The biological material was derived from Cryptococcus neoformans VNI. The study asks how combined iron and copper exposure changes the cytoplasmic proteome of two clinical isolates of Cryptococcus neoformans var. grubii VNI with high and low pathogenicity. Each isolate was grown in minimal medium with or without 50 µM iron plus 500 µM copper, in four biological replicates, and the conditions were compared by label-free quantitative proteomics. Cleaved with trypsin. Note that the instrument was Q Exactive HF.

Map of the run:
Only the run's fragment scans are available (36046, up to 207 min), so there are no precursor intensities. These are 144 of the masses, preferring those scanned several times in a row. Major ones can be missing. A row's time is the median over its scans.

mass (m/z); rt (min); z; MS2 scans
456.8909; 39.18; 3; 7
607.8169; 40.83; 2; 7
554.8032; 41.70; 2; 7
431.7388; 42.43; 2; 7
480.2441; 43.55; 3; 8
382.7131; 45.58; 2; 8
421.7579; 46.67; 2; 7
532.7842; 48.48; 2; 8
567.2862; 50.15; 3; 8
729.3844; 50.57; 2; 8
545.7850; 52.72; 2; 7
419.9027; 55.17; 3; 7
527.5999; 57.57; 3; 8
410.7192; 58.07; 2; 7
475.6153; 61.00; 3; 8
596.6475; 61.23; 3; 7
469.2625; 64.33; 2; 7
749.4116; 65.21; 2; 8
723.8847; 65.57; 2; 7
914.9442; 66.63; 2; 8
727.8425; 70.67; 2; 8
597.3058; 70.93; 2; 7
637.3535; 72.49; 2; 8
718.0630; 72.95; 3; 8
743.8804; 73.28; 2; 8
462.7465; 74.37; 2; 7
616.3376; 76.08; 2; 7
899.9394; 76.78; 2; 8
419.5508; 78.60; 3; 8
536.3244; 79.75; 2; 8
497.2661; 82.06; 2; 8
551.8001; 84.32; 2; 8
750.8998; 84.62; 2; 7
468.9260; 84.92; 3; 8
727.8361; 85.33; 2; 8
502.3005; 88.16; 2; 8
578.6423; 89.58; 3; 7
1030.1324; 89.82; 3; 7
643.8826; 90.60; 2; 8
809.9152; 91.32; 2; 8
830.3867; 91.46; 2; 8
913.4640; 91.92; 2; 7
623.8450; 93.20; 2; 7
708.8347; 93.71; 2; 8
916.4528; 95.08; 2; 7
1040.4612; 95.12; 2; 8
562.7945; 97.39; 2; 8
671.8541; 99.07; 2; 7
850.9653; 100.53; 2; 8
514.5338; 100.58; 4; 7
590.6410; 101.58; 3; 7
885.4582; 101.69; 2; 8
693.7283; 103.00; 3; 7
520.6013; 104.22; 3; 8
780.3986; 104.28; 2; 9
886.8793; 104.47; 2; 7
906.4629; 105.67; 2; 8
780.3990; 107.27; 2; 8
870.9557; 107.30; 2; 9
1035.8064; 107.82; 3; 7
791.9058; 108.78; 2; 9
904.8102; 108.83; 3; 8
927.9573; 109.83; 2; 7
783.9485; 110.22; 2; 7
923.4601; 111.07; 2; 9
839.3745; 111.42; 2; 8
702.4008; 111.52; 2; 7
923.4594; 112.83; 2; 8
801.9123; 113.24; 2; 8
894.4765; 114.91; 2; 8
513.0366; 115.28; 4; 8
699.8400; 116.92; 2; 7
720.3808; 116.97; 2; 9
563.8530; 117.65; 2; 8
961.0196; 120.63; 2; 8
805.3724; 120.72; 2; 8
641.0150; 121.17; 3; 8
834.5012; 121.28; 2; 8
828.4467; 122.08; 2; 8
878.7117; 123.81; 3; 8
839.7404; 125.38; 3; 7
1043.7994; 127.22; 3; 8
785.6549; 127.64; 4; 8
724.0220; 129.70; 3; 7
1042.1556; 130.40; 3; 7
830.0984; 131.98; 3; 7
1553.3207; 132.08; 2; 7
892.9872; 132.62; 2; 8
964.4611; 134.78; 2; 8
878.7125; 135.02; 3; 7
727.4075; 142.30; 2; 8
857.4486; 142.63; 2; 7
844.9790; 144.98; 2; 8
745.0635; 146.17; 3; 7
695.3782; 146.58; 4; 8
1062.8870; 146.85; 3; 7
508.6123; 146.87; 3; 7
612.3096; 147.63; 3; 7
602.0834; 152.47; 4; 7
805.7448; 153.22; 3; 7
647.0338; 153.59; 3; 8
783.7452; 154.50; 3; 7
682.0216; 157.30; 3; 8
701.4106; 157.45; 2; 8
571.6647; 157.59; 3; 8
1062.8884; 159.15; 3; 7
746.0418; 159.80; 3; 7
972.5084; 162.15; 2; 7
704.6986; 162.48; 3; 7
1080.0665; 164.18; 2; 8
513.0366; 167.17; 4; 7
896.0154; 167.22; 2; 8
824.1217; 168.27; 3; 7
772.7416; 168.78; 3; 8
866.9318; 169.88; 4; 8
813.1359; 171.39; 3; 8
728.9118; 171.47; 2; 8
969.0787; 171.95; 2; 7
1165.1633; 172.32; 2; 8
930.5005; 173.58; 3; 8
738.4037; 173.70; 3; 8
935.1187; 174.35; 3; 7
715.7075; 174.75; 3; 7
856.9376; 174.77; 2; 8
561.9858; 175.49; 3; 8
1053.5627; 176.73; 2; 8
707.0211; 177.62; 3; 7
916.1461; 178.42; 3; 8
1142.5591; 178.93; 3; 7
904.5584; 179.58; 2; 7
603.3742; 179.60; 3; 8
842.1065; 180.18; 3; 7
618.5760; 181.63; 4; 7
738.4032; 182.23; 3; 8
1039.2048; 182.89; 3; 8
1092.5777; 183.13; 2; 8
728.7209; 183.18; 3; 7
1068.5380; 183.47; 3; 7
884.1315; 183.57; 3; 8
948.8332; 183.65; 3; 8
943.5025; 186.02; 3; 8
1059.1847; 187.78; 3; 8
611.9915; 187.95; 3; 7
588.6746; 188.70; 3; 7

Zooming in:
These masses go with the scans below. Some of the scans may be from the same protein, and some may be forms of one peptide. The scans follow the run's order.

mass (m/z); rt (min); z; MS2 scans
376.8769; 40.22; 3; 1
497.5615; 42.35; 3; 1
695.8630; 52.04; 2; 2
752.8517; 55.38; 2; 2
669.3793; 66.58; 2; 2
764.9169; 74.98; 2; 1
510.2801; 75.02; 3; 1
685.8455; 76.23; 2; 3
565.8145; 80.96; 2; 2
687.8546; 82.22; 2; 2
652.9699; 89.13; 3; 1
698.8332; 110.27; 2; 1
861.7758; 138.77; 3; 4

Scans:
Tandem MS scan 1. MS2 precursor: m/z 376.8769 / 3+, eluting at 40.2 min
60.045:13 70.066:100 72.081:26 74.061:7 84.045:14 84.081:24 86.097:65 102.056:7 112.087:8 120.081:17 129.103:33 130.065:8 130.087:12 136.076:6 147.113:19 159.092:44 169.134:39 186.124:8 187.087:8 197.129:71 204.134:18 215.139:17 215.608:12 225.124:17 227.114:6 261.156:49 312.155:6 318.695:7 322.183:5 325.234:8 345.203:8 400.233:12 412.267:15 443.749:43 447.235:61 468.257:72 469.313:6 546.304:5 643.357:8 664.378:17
Matched peaks: imm. S = 60.05, imm. P = 70.07, imm. V = 72.08, y1++ = 74.06, imm. E-H2O = 84.05, imm. K-NH3 = 84.08, imm. L/I = 86.10, a1+ = 102.06, imm. R-NH3 = 112.09, y1-H2O+ = 129.10, y1-NH3+ = 130.09, y1+ = 147.11, imm. W = 159.09, internal-PV-CO = 169.13, y2-H2O+ = 186.12, internal-PV = 197.13, y2+ = 204.13, a2+ = 215.14, y4-NH3++ = 215.61, b2-H2O+ = 225.12, y3+ = 261.16, b3-H2O+ = 312.16, y6++ = 322.18, y7++ = 400.23, y8++ = 443.75, y4+ = 447.24, b4-H2O+ = 468.26, y5+ = 546.30, y6+ = 643.36, b6-H2O+ = 664.38
Shortlist:
#1 ELSRPVWGGK 99%
Protein: Amino oxidase (CNAG_01627, J9VTQ9)

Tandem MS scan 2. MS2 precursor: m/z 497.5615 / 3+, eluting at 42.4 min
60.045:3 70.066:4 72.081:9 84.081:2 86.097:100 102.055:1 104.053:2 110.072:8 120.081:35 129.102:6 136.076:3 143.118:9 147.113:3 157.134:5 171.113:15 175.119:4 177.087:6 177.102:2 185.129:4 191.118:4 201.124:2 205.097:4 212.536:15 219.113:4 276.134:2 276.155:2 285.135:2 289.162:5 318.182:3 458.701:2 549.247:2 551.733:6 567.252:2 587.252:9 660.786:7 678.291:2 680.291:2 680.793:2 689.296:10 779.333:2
Matched peaks: imm. L/I = 86.10, imm. E = 102.06, imm. M = 104.05, imm. H = 110.07, imm. F = 120.08, a2+ = 143.12, b2+ = 171.11, y1+ = 175.12, internal-GF-CO = 177.10, internal-FA-CO = 191.12, internal-GF = 205.10, internal-FA = 219.11, internal-GFA = 276.13, y2+ = 289.16, b3+ = 318.18, y7++ = 458.70, y4+ = 549.25, y9++ = 551.73, y10++ = 587.25, y11++ = 660.79, y5+ = 678.29, y12-H2O++ = 680.29, y12-H2O++ isotope = 680.79, y12++ = 689.30, y6+ = 779.33
Shortlist:
#1 LGFAGEHTEMENR 99%
Protein: Amino oxidase (CNAG_01627, J9VTQ9)

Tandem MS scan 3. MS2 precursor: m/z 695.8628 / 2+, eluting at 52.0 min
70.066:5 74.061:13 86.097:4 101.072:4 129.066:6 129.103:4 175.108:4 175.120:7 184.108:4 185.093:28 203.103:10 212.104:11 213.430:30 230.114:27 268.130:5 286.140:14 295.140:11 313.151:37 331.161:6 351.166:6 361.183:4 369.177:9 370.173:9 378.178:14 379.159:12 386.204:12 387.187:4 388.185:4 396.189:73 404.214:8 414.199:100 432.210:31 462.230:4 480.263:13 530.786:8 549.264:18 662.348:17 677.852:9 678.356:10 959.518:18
Matched peaks: imm. P = 70.07, imm. T = 74.06, imm. L/I = 86.10, a2+ = 101.07, b2+ = 129.07, internal-TT-CO = 175.11, y1+ = 175.12, internal-PS = 185.09, internal-TT = 203.10, b3-H2O+ = 212.10, b3+ = 230.11, internal-TPS-H2O = 268.13, internal-TPS = 286.14, b4-H2O+ = 313.15, b4+ = 331.16, y3+ = 361.18, internal-TTPS = 387.19, a5+ = 404.21, b5-H2O+ = 414.20, b5+ = 432.21, y4+ = 462.23, y9++ = 480.26, y10++ = 530.79, y5+ = 549.26, y6+ = 662.35, y9+ = 959.52
Shortlist:
#1 GATTTPSIISTGER 99%
Protein: Amino oxidase (CNAG_01627, J9VTQ9)

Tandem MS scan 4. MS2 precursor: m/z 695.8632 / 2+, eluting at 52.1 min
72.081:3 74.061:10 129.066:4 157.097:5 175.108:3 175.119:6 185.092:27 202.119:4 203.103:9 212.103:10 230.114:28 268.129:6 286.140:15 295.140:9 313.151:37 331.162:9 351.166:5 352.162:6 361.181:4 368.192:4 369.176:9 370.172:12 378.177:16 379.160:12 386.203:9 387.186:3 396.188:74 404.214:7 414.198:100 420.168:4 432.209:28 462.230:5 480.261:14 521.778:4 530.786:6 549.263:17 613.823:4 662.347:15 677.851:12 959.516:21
Same precursor as scan 3 and at about the same time. Shared peaks include that scan's y1+, y3+, y4+, y5+, y6+, y9+, y9++ and y10++.
Matched peaks: imm. T = 74.06, b2+ = 129.07, internal-PS-CO = 157.10, internal-TT-CO = 175.11, y1+ = 175.12, internal-PS = 185.09, a3+ = 202.12, internal-TT = 203.10, b3-H2O+ = 212.10, b3+ = 230.11, internal-TPS-H2O = 268.13, internal-TPS = 286.14, b4-H2O+ = 313.15, b4+ = 331.16, y3+ = 361.18, internal-TTPS = 387.19, a5+ = 404.21, b5-H2O+ = 414.20, b5+ = 432.21, y4+ = 462.23, y9++ = 480.26, y10-H2O++ = 521.78, y10++ = 530.79, y5+ = 549.26, y6+ = 662.35, y9+ = 959.52
Shortlist:
#1 GATTTPSIISTGER 99%
Protein: Amino oxidase (CNAG_01627, J9VTQ9)

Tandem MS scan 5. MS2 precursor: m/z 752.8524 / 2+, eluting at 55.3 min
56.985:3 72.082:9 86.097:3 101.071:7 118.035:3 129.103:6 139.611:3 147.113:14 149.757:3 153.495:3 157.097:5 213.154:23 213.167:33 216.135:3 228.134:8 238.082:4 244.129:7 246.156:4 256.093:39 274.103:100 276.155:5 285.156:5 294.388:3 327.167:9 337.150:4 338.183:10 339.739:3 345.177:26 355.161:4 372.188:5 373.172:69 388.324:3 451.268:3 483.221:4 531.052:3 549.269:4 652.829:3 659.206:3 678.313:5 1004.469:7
Matched peaks: imm. V = 72.08, imm. L/I = 86.10, imm. Q = 101.07, y1-H2O+ = 129.10, y1+ = 147.11, internal-GV = 157.10, internal-VQ = 228.13, internal-SGV = 244.13, b3-H2O+ = 256.09, b3+ = 274.10, y2+ = 276.16, internal-GVQ = 285.16, internal-QPT = 327.17, a4+ = 345.18, b4-H2O+ = 355.16, internal-SGVQ = 372.19, b4+ = 373.17, b5-H2O+ = 483.22, y4+ = 549.27, y5+ = 678.31, y8+ = 1004.47
Shortlist:
#1 (+42.01)-SSGVQPTQEC(+57.02)LEK 99%
Protein: Cofilin (CNAG_02991, J9VJU4)

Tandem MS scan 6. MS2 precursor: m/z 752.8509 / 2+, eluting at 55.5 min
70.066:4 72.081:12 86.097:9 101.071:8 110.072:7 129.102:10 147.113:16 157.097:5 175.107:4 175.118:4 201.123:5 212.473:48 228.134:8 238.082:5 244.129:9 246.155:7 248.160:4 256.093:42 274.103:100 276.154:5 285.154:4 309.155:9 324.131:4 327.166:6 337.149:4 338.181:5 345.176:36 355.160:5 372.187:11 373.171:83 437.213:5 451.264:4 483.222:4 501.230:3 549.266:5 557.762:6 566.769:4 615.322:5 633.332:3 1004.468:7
Same precursor as scan 5 and at about the same time. The peaks in common include that scan's b3+, b4+, y1+, y2+, y4+ and y8+.
Matched peaks: imm. P = 70.07, imm. V = 72.08, imm. L/I = 86.10, imm. Q = 101.07, y1-H2O+ = 129.10, y1+ = 147.11, internal-GV = 157.10, internal-VQ = 228.13, internal-SGV = 244.13, b3-H2O+ = 256.09, b3+ = 274.10, y2+ = 276.15, internal-GVQ = 285.15, internal-QPT-H2O = 309.16, internal-QPT = 327.17, a4+ = 345.18, b4-H2O+ = 355.16, internal-SGVQ = 372.19, b4+ = 373.17, b5-H2O+ = 483.22, b5+ = 501.23, y4+ = 549.27, y9-H2O++ = 557.76, y9++ = 566.77, y8+ = 1004.47
Shortlist:
#1 (+42.01)-SSGVQPTQEC(+57.02)LEK 99%
Protein: Cofilin (CNAG_02991, J9VJU4)

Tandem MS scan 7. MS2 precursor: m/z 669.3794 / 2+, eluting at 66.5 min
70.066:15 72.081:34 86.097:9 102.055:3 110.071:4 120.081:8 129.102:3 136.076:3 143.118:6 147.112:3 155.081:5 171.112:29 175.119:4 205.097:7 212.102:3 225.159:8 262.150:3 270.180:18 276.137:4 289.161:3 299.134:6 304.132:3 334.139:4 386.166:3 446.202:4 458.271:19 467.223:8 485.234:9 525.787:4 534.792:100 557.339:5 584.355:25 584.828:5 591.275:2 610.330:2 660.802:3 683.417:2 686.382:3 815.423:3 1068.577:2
Matched peaks: imm. P = 70.07, imm. V = 72.08, imm. L/I = 86.10, a2+ = 143.12, internal-PG = 155.08, b2+ = 171.11, y1+ = 175.12, internal-PGG = 212.10, b3+ = 270.18, y2+ = 289.16, internal-PGGS = 299.13, internal-PGGSS = 386.17, internal-PGGSSV = 485.23, y11-H2O++ = 525.79, y11++ = 534.79, y5+ = 584.36, y6+ = 683.42, y11+ = 1068.58
Shortlist:
#1 GIVPGGSSVPVVNR 90%
Protein: NADH dehydrogenase [ubiquinone] flavoprotein 1, mitochondrial (CNAG_01287, J9VT05)

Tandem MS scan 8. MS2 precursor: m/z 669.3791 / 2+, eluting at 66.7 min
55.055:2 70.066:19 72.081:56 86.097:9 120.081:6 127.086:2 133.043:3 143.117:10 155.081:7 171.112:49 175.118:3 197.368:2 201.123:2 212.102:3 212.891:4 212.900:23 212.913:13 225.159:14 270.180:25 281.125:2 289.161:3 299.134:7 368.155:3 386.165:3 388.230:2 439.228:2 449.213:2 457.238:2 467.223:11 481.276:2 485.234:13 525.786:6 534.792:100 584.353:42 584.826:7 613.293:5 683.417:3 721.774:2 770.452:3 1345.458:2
The same precursor as scan 7 and at about the same time. The peaks in common include that scan's b2+, b3+, y1+, y2+, y5+, y6+ and y11++.
Matched peaks: imm. P = 70.07, imm. V = 72.08, imm. L/I = 86.10, internal-PG-CO = 127.09, a2+ = 143.12, internal-PG = 155.08, b2+ = 171.11, y1+ = 175.12, internal-PGG = 212.10, b3+ = 270.18, y2+ = 289.16, internal-PGGS = 299.13, internal-PGGSS = 386.17, y3+ = 388.23, b6+ = 481.28, internal-PGGSSV = 485.23, y11-H2O++ = 525.79, y11++ = 534.79, y5+ = 584.35, y6+ = 683.42, y7+ = 770.45
Shortlist:
#1 GIVPGGSSVPVVNR 99%
Protein: NADH dehydrogenase [ubiquinone] flavoprotein 1, mitochondrial (CNAG_01287, J9VT05)

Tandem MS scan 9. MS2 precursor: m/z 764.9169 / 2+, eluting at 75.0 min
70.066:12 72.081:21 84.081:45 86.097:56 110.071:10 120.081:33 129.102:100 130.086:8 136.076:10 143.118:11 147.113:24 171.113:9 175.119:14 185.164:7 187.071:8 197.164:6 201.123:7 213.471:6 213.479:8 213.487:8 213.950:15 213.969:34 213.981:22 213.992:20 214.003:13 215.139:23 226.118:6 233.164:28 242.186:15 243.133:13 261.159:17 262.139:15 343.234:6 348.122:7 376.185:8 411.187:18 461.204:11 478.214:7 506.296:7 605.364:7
Matched peaks: imm. V = 72.08, imm. K-NH3 = 84.08, imm. L/I = 86.10, y1-H2O+ = 129.10, y1-NH3+ = 130.09, imm. Y = 136.08, y1+ = 147.11, b2+ = 242.19, y2+ = 262.14, b3+ = 343.23, y4+ = 478.21, b4+ = 506.30, b5+ = 605.36
Shortlist:
#1 KLTYVIYGLSEDK 99%
Protein: Cofilin (CNAG_02991, J9VJU4)

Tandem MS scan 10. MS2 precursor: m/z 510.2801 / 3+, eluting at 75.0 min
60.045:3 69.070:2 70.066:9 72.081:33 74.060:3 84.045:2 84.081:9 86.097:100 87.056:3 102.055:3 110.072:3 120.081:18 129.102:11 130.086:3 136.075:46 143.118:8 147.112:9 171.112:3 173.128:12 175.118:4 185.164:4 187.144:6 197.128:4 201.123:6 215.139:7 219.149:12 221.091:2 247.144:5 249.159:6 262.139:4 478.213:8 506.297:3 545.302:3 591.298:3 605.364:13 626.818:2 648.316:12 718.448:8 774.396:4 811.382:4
The same neutral mass as scan 9, at another charge and at about the same time. Recurring here: that scan's b4+, b5+, y1+, y2+ and y4+.
Matched peaks: imm. S = 60.05, imm. V = 72.08, y1++ = 74.06, imm. E-H2O = 84.05, imm. K-NH3 = 84.08, imm. L/I = 86.10, imm. E = 102.06, y1-H2O+ = 129.10, y1-NH3+ = 130.09, imm. Y = 136.08, internal-GL-CO = 143.12, y1+ = 147.11, internal-GL = 171.11, internal-LS-CO = 173.13, internal-LT-CO = 187.14, internal-LT-H2O = 197.13, internal-LS = 201.12, internal-LT = 215.14, internal-YG = 221.09, y2+ = 262.14, y4+ = 478.21, b4+ = 506.30, y5+ = 591.30, b5+ = 605.36, y6+ = 648.32, b6+ = 718.45, y7+ = 811.38
Shortlist:
#1 KLTYVIYGLSEDK 99%
Protein: Cofilin (CNAG_02991, J9VJU4)

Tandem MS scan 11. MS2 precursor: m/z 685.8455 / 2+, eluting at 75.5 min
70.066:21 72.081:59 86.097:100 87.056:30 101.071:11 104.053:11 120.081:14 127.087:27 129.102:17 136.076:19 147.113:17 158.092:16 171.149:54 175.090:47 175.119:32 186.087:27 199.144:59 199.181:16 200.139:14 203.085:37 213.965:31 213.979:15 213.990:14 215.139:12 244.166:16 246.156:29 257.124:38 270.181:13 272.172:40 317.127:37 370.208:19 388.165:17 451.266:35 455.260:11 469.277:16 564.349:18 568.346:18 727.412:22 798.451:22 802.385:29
Matched peaks: imm. L/I = 86.10, imm. N = 87.06, imm. M = 104.05, imm. Y = 136.08, y1-NH3+ = 158.09, a2+ = 175.09, y1+ = 175.12, b2+ = 203.09, internal-ANA = 257.12, b3+ = 317.13, b4+ = 388.17, y3+ = 451.27, y4+ = 564.35, y5+ = 727.41, y6+ = 798.45
Shortlist:
#1 AMNANAAYIYIR 99%
Protein: NADH dehydrogenase [ubiquinone] flavoprotein 1, mitochondrial (CNAG_01287, J9VT05)
Probable co-eluting peptide: VVAGQLPTGWDAR (2+), giving b2+ = 199.14, y2+ = 246.16, b3+ = 270.18, b5+ = 455.26, b6+ = 568.35, y7+ = 802.39

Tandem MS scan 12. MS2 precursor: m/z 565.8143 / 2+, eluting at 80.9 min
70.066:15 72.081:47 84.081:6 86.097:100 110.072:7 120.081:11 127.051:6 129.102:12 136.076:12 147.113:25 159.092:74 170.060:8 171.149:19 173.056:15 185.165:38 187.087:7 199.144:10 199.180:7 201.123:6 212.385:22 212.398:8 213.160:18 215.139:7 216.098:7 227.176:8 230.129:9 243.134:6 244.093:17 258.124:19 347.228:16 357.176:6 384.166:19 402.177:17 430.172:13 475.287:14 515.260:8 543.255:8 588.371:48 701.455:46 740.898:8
Matched peaks: imm. V = 72.08, imm. K-NH3 = 84.08, imm. L/I = 86.10, y1-H2O+ = 129.10, y1+ = 147.11, imm. W = 159.09, b2+ = 173.06, internal-LI-CO = 199.18, internal-TV = 201.12, a3+ = 216.10, internal-LI = 227.18, internal-AW-CO = 230.13, b3+ = 244.09, internal-AW = 258.12, y3+ = 347.23, a4+ = 402.18, b4+ = 430.17, y4+ = 475.29, a5+ = 515.26, b5+ = 543.26, y5+ = 588.37, y6+ = 701.46
Shortlist:
#1 GDAWLIQTVK 99%
Protein: NADH dehydrogenase [ubiquinone] flavoprotein 1, mitochondrial (CNAG_01287, J9VT05)

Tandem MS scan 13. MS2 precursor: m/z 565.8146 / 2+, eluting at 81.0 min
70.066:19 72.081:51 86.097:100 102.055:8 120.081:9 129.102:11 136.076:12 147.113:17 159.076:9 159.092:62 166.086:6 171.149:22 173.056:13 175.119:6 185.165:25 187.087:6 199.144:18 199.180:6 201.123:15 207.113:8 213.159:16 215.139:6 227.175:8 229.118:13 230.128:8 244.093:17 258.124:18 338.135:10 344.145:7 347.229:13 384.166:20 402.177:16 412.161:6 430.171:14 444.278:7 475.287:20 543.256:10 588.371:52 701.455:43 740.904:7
Same precursor as scan 12 and at about the same time. Recurring here: scan 12's b3+, b4+, b5+, y1+, y3+, y4+, y5+ and y6+.
Matched peaks: imm. V = 72.08, imm. L/I = 86.10, y1-H2O+ = 129.10, y1+ = 147.11, imm. W = 159.09, b2+ = 173.06, internal-LI-CO = 199.18, internal-TV = 201.12, internal-LI = 227.18, internal-AW-CO = 230.13, b3+ = 244.09, internal-AW = 258.12, y3+ = 347.23, a4+ = 402.18, b4-H2O+ = 412.16, b4+ = 430.17, y4+ = 475.29, b5+ = 543.26, y5+ = 588.37, y6+ = 701.46
Shortlist:
#1 GDAWLIQTVK 99%
Protein: NADH dehydrogenase [ubiquinone] flavoprotein 1, mitochondrial (CNAG_01287, J9VT05)

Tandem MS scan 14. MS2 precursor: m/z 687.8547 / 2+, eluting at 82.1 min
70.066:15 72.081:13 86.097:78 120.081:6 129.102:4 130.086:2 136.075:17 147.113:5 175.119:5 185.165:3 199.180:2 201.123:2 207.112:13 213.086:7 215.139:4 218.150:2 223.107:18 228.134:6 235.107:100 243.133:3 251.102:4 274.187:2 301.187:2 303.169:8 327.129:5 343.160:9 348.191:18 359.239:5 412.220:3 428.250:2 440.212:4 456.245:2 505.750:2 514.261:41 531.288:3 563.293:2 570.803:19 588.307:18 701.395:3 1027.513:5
Matched peaks: imm. P = 70.07, imm. L/I = 86.10, imm. Y = 136.08, y1+ = 175.12, a2+ = 207.11, internal-PD = 213.09, internal-NL = 228.13, b2+ = 235.11, internal-PDN = 327.13, internal-DNL = 343.16, b3+ = 348.19, y3+ = 359.24, internal-LPDN = 440.21, y10-NH3++ = 505.75, y10++ = 514.26, y5+ = 531.29, y11++ = 570.80, y6+ = 588.31, y7+ = 701.40, y10+ = 1027.51
Shortlist:
#1 YALPDNLGGDAIR 99%
Protein: NADH dehydrogenase [ubiquinone] flavoprotein 1, mitochondrial (CNAG_01287, J9VT05)

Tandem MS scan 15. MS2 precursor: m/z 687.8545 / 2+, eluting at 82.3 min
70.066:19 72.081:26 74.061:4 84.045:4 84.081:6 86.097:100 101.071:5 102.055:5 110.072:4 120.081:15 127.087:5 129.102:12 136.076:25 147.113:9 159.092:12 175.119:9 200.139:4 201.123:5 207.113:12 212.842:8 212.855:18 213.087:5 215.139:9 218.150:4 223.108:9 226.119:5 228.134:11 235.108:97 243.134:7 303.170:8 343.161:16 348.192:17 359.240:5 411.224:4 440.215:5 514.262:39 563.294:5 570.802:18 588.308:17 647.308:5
Same precursor as scan 14 and at about the same time. Shared peaks include that scan's b2+, b3+, y1+, y3+, y6+, y10++ and y11++.
Matched peaks: imm. P = 70.07, imm. L/I = 86.10, imm. Y = 136.08, y1+ = 175.12, internal-NL-CO = 200.14, a2+ = 207.11, internal-PD = 213.09, internal-NL = 228.13, b2+ = 235.11, internal-DNL = 343.16, b3+ = 348.19, y3+ = 359.24, internal-LPDN = 440.22, y10++ = 514.26, y11++ = 570.80, y6+ = 588.31
Shortlist:
#1 YALPDNLGGDAIR 90%
Protein: NADH dehydrogenase [ubiquinone] flavoprotein 1, mitochondrial (CNAG_01287, J9VT05)

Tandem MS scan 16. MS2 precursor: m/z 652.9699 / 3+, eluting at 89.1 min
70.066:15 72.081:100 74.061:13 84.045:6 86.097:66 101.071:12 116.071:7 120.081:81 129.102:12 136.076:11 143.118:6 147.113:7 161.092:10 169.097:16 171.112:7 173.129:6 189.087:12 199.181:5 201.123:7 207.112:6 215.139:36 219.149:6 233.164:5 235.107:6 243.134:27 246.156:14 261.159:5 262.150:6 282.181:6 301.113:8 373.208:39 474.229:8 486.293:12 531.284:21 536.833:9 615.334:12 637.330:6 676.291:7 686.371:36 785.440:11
Matched peaks: imm. P = 70.07, imm. V = 72.08, y1++ = 74.06, imm. E-H2O = 84.05, imm. L/I = 86.10, imm. F = 120.08, y1-H2O+ = 129.10, internal-VA-CO = 143.12, y1+ = 147.11, a2+ = 161.09, internal-VA = 171.11, b2+ = 189.09, internal-SF-CO = 207.11, internal-EL-CO = 215.14, internal-SF = 235.11, internal-EL = 243.13, y3+ = 373.21, y4+ = 486.29, y5+ = 615.33, y6+ = 686.37, y7+ = 785.44
Shortlist:
#1 TSEDKDFDSFVAELPEK 90%
Protein: Cofilin (CNAG_02991, J9VJU4)

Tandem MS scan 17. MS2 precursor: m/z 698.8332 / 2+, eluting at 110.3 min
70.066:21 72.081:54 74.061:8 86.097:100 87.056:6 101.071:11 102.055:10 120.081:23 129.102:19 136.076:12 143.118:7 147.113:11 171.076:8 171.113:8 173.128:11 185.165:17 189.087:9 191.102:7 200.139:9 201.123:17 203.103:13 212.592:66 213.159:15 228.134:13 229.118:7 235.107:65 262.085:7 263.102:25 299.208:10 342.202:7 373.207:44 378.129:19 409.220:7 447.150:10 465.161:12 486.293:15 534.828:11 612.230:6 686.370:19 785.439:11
Compared with scan 16, this peptide measures about 560.24 Da lighter. The peaks in common include scan 16's y1+, y3+, y4+, y6+ and y7+.
Matched peaks: imm. P = 70.07, imm. V = 72.08, imm. L/I = 86.10, imm. E = 102.06, imm. F = 120.08, y1-H2O+ = 129.10, internal-VA-CO = 143.12, y1+ = 147.11, internal-VA = 171.11, a2+ = 235.11, b2+ = 263.10, y3+ = 373.21, b3+ = 378.13, b4-H2O+ = 447.15, b4+ = 465.16, y4+ = 486.29, b5+ = 612.23, y6+ = 686.37, y7+ = 785.44
Shortlist:
#1 DFDSFVAELPEK 99%
Protein: Cofilin (CNAG_02991, J9VJU4)

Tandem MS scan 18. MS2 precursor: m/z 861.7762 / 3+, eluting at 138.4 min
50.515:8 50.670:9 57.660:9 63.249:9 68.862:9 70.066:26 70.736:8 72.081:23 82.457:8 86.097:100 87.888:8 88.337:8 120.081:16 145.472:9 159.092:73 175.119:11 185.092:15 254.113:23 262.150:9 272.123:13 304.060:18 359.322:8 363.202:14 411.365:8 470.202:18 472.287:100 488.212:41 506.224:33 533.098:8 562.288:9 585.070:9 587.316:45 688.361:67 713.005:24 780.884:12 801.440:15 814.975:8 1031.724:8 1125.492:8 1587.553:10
Matched peaks: imm. P = 70.07, imm. L/I = 86.10, imm. F = 120.08, imm. W = 159.09, y1+ = 175.12, internal-SP = 185.09, internal-SPS-H2O = 254.11, y2+ = 262.15, internal-SPS = 272.12, internal-PPPA = 363.20, y4+ = 472.29, b5-H2O+ = 488.21, b5+ = 506.22, y5+ = 587.32, y6+ = 688.36, y7+ = 801.44
Shortlist:
#1 FSPSSPPPAPSASALTTWLTDPLSR 90%
Protein: Amino oxidase (CNAG_01627, J9VTQ9)

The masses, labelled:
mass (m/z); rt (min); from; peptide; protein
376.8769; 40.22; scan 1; ELSRPVWGGK; Amino oxidase (J9VTQ9)
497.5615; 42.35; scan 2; LGFAGEHTEMENR; Amino oxidase (J9VTQ9)
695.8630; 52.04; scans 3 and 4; GATTTPSIISTGER; Amino oxidase (J9VTQ9)
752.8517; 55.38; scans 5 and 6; (+42.01)-SSGVQPTQEC(+57.02)LEK; Cofilin (J9VJU4)
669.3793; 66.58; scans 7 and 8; GIVPGGSSVPVVNR; NADH dehydrogenase [ubiquinone] flavoprotein 1, mitochondrial (J9VT05)
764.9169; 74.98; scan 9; KLTYVIYGLSEDK; Cofilin (J9VJU4)
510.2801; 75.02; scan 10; KLTYVIYGLSEDK; Cofilin (J9VJU4)
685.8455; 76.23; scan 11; AMNANAAYIYIR; NADH dehydrogenase [ubiquinone] flavoprotein 1, mitochondrial (J9VT05)
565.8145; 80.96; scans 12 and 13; GDAWLIQTVK; NADH dehydrogenase [ubiquinone] flavoprotein 1, mitochondrial (J9VT05)
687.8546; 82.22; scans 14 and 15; YALPDNLGGDAIR; NADH dehydrogenase [ubiquinone] flavoprotein 1, mitochondrial (J9VT05)
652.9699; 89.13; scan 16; TSEDKDFDSFVAELPEK; Cofilin (J9VJU4)
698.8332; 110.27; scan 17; DFDSFVAELPEK; Cofilin (J9VJU4)
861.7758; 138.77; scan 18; FSPSSPPPAPSASALTTWLTDPLSR; Amino oxidase (J9VTQ9)

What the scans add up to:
- Scans 1, 2, 3, 4 and 18: 4 peptides of Amino oxidase (CNAG_01627, J9VTQ9). These scans cover residues 377-415 and 422-444 of its 470 residues.
- Scans 5, 6, 9, 10, 16 and 17: 4 peptides of Cofilin (CNAG_02991, J9VJU4). These scans cover residues 2-14, 23-35 and 43-59 of its 138 residues.
- Scans 7, 8, 11, 12, 13, 14 and 15: 4 peptides of NADH dehydrogenase [ubiquinone] flavoprotein 1, mitochondrial (CNAG_01287, J9VT05). These scans cover residues 73-82, 152-163, 320-333 and 478-490 of its 495 residues.